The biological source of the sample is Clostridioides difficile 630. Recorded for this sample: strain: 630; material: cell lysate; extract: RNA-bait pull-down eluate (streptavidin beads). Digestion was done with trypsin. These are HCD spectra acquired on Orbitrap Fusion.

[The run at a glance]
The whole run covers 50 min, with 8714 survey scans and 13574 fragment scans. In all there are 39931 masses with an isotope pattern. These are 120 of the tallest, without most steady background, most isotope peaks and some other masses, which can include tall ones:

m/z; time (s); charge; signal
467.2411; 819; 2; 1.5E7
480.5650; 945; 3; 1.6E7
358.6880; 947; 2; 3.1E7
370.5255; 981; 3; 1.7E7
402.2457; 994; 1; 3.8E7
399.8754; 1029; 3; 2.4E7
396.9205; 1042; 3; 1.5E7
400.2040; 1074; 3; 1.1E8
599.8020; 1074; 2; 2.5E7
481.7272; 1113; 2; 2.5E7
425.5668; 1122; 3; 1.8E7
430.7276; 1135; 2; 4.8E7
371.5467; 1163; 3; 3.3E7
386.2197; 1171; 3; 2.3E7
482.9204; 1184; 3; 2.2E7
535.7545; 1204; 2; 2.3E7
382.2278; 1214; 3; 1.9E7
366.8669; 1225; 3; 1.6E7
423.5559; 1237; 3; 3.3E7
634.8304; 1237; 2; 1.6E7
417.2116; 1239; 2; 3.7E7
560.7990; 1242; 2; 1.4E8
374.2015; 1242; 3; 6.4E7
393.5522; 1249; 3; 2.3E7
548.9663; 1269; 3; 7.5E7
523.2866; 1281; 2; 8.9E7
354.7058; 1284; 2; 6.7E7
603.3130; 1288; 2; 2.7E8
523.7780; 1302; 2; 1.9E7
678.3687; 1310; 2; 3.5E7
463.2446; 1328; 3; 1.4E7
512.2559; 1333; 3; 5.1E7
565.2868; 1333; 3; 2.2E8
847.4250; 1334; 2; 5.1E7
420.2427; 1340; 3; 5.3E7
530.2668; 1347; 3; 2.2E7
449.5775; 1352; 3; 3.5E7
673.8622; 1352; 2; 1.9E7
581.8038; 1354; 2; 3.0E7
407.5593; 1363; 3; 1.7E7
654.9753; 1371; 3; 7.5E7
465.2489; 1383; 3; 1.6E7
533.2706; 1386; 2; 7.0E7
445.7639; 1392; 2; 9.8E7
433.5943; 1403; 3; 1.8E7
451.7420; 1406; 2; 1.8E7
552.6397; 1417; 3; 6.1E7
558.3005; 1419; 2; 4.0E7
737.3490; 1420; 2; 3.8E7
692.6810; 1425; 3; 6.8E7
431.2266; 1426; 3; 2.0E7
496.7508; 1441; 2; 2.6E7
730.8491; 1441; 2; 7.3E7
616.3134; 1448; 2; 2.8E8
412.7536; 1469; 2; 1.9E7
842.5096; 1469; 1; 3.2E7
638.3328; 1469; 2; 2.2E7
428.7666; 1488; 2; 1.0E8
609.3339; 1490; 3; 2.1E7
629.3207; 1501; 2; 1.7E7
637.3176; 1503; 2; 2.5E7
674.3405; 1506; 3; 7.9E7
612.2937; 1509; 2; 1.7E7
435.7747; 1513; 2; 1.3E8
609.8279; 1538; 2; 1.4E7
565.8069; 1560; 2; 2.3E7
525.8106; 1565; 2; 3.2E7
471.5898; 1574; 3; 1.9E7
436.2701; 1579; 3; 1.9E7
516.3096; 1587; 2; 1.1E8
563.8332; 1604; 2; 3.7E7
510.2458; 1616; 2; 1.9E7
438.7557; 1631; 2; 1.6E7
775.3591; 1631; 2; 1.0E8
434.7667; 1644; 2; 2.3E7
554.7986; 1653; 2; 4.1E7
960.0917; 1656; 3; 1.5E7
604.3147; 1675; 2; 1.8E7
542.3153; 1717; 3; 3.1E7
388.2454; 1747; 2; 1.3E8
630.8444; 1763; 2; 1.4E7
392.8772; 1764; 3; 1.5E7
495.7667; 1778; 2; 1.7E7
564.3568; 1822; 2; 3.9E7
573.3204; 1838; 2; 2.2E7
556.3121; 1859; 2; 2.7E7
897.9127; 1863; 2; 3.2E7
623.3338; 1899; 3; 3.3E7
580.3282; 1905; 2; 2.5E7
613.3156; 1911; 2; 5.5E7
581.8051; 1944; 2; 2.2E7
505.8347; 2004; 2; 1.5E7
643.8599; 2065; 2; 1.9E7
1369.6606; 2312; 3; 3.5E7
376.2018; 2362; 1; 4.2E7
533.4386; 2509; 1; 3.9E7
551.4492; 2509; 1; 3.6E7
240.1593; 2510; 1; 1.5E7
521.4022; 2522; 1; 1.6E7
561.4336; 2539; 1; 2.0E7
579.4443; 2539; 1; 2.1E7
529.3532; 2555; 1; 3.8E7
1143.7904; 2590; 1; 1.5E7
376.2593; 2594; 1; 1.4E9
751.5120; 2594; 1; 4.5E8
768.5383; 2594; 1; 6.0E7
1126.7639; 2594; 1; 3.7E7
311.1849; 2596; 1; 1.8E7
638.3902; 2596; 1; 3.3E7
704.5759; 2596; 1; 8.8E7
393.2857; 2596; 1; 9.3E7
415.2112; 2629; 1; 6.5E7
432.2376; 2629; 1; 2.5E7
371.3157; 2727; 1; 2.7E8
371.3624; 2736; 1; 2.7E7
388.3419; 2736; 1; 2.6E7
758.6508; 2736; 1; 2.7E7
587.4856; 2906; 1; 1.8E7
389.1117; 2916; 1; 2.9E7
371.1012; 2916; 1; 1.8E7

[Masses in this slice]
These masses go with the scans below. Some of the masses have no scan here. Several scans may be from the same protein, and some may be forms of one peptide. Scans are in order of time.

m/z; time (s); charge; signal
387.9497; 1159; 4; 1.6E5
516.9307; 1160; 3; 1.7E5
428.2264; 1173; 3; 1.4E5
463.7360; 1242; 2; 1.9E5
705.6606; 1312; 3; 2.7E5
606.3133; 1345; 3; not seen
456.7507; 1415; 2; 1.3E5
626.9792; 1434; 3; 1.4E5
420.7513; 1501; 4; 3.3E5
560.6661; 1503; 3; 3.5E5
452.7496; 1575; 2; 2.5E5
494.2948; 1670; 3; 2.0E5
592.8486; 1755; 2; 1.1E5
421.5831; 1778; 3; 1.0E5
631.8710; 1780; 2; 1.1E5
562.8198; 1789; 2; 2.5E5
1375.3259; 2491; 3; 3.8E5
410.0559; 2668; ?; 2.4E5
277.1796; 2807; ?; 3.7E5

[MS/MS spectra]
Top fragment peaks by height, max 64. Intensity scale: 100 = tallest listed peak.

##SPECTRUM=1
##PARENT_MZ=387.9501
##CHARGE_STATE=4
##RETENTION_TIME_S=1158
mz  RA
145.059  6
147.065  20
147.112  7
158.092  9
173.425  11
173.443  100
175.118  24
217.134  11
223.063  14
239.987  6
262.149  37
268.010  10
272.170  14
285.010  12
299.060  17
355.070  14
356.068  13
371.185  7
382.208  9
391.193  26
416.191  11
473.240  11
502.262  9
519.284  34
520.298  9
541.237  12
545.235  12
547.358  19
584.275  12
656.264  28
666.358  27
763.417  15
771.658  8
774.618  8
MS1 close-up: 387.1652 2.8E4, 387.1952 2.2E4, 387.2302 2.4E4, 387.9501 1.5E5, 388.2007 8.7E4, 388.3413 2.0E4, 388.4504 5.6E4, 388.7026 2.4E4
Candidate: LQESGRDPFKESR
Reliability: 99%
Other contenders: none found
Peak labels: y1 at 175.118 | y2 at 262.149 | y3 at 391.193 | y4 at 519.284 | y5 at 666.358 | y6 at 763.417 | y6^2 at 382.208 | y1-NH3 at 158.092 | y4-NH3 at 502.262 | int. SGRD at 416.191

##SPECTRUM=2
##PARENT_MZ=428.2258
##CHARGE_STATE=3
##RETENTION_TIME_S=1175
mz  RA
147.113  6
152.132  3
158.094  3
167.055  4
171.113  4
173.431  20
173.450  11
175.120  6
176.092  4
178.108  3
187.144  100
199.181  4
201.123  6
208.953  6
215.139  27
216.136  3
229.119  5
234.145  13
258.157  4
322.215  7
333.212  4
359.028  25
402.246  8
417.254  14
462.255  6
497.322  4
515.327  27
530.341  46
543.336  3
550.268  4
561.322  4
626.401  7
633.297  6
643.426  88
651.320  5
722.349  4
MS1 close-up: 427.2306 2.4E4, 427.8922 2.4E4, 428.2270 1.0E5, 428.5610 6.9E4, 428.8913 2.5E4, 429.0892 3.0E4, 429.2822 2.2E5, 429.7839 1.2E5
Candidate: TRYETAVEVSK
Reliability: 90%
Other contenders: none found
Peak labels: y1 at 147.113 | y2 at 234.145 | y3 at 333.212 | y4 at 462.255 | y5 at 561.322 | b2 at 258.157 | b4 at 550.268 | b5 at 651.320 | b6 at 722.349 | y2-H2O at 216.136 | b5-H2O at 633.297

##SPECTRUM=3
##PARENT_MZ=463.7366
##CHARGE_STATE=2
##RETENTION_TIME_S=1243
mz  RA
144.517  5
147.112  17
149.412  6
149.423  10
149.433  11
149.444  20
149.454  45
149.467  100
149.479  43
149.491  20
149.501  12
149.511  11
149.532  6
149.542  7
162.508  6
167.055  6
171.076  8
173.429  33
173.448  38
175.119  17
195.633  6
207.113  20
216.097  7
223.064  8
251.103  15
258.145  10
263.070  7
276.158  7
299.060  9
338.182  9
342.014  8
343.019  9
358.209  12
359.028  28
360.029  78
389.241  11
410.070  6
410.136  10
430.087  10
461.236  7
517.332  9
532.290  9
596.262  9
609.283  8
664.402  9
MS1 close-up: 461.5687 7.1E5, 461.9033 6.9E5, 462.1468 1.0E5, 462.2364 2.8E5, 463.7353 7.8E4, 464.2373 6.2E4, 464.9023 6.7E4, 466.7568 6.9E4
Candidate: M(ox)DFKIEK
Reliability: 90%
Other contenders: none found
Peak labels: y1 at 147.112 | y2 at 276.158 | y3 at 389.241 | y4 at 517.332 | y5 at 664.402 | b2 at 263.070 | b3 at 410.136 | y2-H2O at 258.145

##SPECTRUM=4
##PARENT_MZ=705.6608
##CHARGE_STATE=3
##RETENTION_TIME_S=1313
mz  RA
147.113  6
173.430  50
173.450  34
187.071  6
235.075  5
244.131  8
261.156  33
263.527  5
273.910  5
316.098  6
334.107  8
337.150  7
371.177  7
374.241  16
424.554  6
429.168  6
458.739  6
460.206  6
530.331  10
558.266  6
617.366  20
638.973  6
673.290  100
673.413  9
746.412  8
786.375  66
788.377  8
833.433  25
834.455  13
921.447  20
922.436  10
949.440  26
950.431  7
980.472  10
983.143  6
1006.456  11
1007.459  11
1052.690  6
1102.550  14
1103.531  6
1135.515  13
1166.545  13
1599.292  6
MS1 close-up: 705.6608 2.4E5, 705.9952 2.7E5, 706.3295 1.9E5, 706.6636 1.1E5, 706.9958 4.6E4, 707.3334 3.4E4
Candidate: TREGNDLYGEM(ox)SESGVINK
Reliability: 99%
Other contenders: none found
Peak labels: y1 at 147.113 | y2 at 261.156 | y3 at 374.241 | y5 at 530.331 | y6 at 617.366 | y7 at 746.412 | y8 at 833.433 | y9 at 980.472 | y11 at 1166.545 | y18^2 at 1007.459 | b5 at 558.266 | b6 at 673.290 | b6^2 at 337.150 | b7 at 786.375 | b8 at 949.440 | b9 at 1006.456 | b10 at 1135.515 | y2-NH3 at 244.131 | a8 at 921.447 | int. EG at 187.071 | int. M(ox)S at 235.075 | int. GEM(ox)-H2O at 316.098 | int. GEM(ox) at 334.107

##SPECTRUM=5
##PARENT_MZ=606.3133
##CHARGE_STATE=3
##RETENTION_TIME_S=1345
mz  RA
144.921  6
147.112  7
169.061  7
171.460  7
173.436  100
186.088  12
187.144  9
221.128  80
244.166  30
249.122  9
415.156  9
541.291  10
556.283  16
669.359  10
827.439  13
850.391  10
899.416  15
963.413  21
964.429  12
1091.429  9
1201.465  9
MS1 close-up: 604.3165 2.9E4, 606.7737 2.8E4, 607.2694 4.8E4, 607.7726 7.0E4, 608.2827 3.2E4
Candidate: GQSEKLM(ox)LSSALSHNAK
Reliability: 90%
Other contenders: none found
Peak labels: y1 at 147.112 | y5 at 556.283 | y6 at 669.359 | y8 at 827.439 | b2 at 186.088 | b2-NH3 at 169.061

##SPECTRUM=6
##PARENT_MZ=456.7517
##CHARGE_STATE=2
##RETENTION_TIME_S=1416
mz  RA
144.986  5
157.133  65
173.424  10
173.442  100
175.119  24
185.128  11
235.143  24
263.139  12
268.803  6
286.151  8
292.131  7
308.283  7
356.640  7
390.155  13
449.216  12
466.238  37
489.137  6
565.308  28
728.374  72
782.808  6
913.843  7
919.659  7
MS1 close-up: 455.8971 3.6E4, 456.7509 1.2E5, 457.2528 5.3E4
Candidate: AIYVYQR
Reliability: 90%
Other contenders: none found
Peak labels: y1 at 175.119 | y3 at 466.238 | y4 at 565.308 | y5 at 728.374 | b2 at 185.128 | y2-NH3 at 286.151 | y3-NH3 at 449.216 | a2 at 157.133 | int. YV-CO at 235.143 | int. YV at 263.139 | int. YQ at 292.131

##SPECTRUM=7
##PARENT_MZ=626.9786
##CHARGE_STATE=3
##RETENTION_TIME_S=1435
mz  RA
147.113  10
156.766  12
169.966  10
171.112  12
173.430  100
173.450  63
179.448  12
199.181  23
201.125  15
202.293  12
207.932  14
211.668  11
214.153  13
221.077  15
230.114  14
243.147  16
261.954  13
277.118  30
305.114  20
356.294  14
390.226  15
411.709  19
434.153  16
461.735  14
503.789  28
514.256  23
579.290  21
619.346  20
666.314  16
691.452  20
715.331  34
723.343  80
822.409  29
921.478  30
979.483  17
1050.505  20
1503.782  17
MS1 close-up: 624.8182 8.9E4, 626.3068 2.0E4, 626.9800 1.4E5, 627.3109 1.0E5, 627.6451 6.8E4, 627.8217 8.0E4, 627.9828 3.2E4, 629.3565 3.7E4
Candidate: NKDIDEITQVGGGYNQK
Reliability: 90%
Other contenders: none found
Peak labels: y1 at 147.113 | y6 at 666.314 | y7 at 723.343 | y8 at 822.409 | y8^2 at 411.709 | b2 at 243.147 | b6 at 715.331

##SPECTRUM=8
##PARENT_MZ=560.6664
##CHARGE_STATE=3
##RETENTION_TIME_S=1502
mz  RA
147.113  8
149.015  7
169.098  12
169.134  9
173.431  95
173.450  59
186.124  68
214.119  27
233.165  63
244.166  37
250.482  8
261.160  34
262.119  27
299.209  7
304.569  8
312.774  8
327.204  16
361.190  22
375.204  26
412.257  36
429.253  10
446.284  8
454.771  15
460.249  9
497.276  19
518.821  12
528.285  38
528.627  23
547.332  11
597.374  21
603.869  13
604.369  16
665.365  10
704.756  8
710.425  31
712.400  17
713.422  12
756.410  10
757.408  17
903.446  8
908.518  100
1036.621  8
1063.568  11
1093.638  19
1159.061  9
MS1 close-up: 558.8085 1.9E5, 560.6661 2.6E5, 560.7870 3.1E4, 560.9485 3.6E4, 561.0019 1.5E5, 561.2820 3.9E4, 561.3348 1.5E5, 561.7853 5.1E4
Candidate: IFNVLGKPVDGKPAPK
Reliability: 99%
Other contenders: none found
Peak labels: y1 at 147.113 | y2 at 244.166 | y4 at 412.257 | y6 at 597.374 | y7 at 712.400 | y9 at 908.518 | y9^2 at 454.771 | y10 at 1036.621 | y11 at 1093.638 | y12^2 at 603.869 | y14^2 at 710.425 | b2 at 261.160 | b3 at 375.204 | a2 at 233.165 | int. PA at 169.098 | int. GK at 186.124 | int. NV at 214.119 | int. FN at 262.119 | int. LGK at 299.209 | int. NVL at 327.204 | int. FNV at 361.190 | int. PVDGK at 497.276 | y12^2 M+1 at 604.369

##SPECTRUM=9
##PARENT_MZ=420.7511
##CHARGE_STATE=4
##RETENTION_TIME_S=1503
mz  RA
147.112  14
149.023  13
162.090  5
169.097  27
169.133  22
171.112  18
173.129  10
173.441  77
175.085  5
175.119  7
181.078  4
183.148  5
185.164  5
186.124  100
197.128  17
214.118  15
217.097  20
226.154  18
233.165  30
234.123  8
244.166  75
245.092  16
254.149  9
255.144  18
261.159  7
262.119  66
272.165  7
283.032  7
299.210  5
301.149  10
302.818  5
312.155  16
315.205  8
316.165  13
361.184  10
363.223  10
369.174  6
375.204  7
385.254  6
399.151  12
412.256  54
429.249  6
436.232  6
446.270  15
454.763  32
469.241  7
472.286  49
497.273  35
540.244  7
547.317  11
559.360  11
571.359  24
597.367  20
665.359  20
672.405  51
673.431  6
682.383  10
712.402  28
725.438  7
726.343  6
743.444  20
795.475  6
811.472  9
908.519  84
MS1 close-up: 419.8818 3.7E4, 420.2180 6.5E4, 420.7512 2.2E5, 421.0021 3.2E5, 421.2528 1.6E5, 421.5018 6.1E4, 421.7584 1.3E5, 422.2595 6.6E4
Same neutral mass as scan 8, in a different charge state and at about the same time. The peaks in common include scan 8's b3, y1, y2, y4, y6, y7, y9 and y9^2.
Candidate: IFNVLGKPVDGKPAPK
Reliability: 99%
Other contenders: none found
Peak labels: y1 at 147.112 | y2 at 244.166 | y3 at 315.205 | y4 at 412.256 | y6 at 597.367 | y7 at 712.402 | y8 at 811.472 | y9 at 908.519 | y9^2 at 454.763 | y11^2 at 547.317 | b2 at 261.159 | b3 at 375.204 | y2-H2O at 226.154 | a2 at 233.165 | int. LGK at 299.210 | int. DGK at 301.149 | int. PVD at 312.155 | int. PVDG at 369.174 | int. PVDGK at 497.273

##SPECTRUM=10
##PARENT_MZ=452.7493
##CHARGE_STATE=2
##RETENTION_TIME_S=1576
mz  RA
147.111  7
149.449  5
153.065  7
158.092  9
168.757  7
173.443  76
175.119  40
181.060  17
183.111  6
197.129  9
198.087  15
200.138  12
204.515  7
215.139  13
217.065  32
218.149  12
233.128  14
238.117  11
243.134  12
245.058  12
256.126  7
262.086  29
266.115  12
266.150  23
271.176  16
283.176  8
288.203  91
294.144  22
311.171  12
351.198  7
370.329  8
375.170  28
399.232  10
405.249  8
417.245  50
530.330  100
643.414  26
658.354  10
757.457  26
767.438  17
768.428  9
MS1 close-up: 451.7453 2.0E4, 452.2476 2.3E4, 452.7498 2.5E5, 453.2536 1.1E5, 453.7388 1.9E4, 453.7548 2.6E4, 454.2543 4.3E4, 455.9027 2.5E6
Candidate: M(ox)NIIEIR
Reliability: 99%
Other contenders: none found
Peak labels: y1 at 175.119 | y2 at 288.203 | y3 at 417.245 | y4 at 530.330 | y5 at 643.414 | y6 at 757.457 | b2 at 262.086 | b3 at 375.170 | y1-NH3 at 158.092 | y2-NH3 at 271.176 | y3-H2O at 399.232 | b2-CH4SO at 198.087 | b2-NH3 at 245.058 | b3-CH4SO at 311.171 | int. IE-CO at 215.139 | int. IE at 243.134

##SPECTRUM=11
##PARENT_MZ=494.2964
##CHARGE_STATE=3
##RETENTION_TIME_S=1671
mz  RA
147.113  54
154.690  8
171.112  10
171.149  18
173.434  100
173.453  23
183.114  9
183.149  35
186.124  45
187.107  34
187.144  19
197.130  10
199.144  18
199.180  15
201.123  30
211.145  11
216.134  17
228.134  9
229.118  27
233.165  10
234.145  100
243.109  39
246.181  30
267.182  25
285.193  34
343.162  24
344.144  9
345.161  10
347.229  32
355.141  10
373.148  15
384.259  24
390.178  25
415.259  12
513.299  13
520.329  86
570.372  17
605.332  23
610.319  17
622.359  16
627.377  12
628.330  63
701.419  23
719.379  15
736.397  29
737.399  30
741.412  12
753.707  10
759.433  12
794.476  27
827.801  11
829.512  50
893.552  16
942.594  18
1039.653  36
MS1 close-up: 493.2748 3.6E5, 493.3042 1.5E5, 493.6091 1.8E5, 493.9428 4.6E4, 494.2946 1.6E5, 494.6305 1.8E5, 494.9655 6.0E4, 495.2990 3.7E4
Candidate: GGLDVPIKNEVLVK
Reliability: 99%
Other contenders: none found
Peak labels: y1 at 147.113 | y2 at 246.181 | y6 at 701.419 | y7 at 829.512 | y7^2 at 415.259 | y8 at 942.594 | y9 at 1039.653 | y9^2 at 520.329 | y11^2 at 627.377 | b3 at 228.134 | b4 at 343.162
Further peaks fit a co-eluting peptide: GKVVEDINQFISK (3+, m/z 492.94): b2 at 186.124 | y2 at 234.145 | b3 at 285.193 | y3 at 347.229 | b4 at 384.259 | b5 at 513.299 | y5 at 622.359 | b6 at 628.330 | y6 at 736.397 | b7 at 741.412

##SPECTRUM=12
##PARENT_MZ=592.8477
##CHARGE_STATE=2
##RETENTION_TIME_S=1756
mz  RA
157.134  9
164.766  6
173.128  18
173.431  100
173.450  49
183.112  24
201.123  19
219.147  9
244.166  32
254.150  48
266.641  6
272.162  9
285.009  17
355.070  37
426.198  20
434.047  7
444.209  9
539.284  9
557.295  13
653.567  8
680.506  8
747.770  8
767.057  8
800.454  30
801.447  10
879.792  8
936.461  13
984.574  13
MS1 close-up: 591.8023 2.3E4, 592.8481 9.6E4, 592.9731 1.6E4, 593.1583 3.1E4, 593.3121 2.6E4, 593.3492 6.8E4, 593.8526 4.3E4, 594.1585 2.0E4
Candidate: VTAIGDISALPK
Reliability: 90%
Other contenders: none found
Peak labels: y2 at 244.166 | y8 at 800.454 | y10 at 984.574 | b2 at 201.123 | b3 at 272.162 | b6 at 557.295 | b2-H2O at 183.112 | b3-H2O at 254.150 | b6-H2O at 539.284 | a2 at 173.128

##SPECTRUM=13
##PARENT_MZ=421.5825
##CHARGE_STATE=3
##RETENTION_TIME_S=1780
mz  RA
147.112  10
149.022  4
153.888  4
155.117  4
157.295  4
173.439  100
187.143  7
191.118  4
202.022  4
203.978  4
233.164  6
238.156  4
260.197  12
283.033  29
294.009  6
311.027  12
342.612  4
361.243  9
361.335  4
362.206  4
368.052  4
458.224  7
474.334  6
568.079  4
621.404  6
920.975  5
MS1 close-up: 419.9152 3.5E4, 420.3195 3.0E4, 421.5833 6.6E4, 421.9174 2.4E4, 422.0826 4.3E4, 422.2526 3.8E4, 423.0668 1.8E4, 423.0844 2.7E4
Candidate: KAEELAFITIK
Reliability: 99%
Other contenders: none found
Peak labels: y1 at 147.112 | y2 at 260.197 | y3 at 361.243 | y4 at 474.334 | y5 at 621.404 | b4 at 458.224

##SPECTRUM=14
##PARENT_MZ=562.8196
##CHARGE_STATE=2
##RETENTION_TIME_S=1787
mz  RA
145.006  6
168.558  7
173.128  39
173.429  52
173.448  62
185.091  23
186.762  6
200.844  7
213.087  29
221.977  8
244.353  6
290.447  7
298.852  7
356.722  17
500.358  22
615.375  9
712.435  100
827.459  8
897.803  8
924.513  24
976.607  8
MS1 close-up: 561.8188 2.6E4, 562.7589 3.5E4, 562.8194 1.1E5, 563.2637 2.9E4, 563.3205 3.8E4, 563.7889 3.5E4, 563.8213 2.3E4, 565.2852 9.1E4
Candidate: SIPDPDLVIR
Reliability: 99%
Other contenders: none found
Peak labels: y4 at 500.358 | y5 at 615.375 | y6 at 712.435 | y6^2 at 356.722 | y7 at 827.459 | y8 at 924.513 | a2 at 173.128 | int. PD-CO at 185.091 | int. PD at 213.087

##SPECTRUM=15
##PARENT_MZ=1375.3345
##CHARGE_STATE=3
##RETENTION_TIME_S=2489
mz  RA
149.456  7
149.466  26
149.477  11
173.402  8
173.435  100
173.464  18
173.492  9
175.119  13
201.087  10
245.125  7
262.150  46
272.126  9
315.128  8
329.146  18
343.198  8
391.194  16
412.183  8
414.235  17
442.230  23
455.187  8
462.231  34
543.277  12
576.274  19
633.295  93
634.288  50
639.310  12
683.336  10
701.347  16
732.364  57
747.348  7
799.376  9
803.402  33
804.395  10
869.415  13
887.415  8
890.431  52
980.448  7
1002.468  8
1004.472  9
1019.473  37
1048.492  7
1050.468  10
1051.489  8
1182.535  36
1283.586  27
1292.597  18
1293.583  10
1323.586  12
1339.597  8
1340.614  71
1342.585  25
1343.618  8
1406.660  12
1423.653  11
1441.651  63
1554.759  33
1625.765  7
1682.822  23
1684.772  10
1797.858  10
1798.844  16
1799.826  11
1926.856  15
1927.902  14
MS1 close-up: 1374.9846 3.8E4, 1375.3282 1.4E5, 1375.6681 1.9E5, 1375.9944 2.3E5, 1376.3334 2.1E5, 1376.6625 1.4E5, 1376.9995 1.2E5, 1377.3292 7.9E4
Candidate: no reliable match

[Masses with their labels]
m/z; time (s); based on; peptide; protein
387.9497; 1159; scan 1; LQESGRDPFKESR; lysS
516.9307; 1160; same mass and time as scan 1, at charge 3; LQESGRDPFKESR; lysS
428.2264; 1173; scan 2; TRYETAVEVSK; cwp21
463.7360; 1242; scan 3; M(ox)DFKIEK; Tetratricopeptide repeat protein (Q189R1)
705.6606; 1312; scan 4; TREGNDLYGEM(ox)SESGVINK; atpD
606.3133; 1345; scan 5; GQSEKLM(ox)LSSALSHNAK; ABC-type transport system, multidrug-family ATP-binding protein (Q18AP8)
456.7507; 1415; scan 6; AIYVYQR; uppS
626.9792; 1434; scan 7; NKDIDEITQVGGGYNQK; cwp21
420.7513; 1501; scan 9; IFNVLGKPVDGKPAPK; atpD
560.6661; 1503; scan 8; IFNVLGKPVDGKPAPK; atpD
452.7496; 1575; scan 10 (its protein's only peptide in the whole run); M(ox)NIIEIR; DUF2268 domain-containing protein (Q181L7) (rests on one peptide)
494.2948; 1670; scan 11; GGLDVPIKNEVLVK; Tetratricopeptide repeat protein (Q189R1)
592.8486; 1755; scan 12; VTAIGDISALPK; uppS
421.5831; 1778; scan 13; KAEELAFITIK; Tetratricopeptide repeat protein (Q189R1)
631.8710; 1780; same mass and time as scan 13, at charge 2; KAEELAFITIK; Tetratricopeptide repeat protein (Q189R1)
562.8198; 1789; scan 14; SIPDPDLVIR; uppS
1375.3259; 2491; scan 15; unassigned; -
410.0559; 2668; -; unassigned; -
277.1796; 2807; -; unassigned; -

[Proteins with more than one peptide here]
- Scans 2 and 7: 2 peptides of Cell surface peptidase, M4 family-cwp20 (cwp21, Q181V6). These scans cover residues 37-47 and 302-318 of its 550 residues.
- Scans 3, 11 and 13: 3 peptides of Tetratricopeptide repeat protein (CD630_07140, Q189R1). These scans cover residues 1-7, 12-22 and 37-50 of its 380 residues.
- Scans 4, 8 and 9: 2 peptides of ATP synthase subunit beta (atpD, Q180W5). These scans cover residues 90-105 and 186-204 of its 464 residues.
- Scans 6, 12 and 14: 3 peptides of Isoprenyl transferase (uppS, Q185S4). These scans cover residues 104-115, 182-191 and 229-235 of its 244 residues.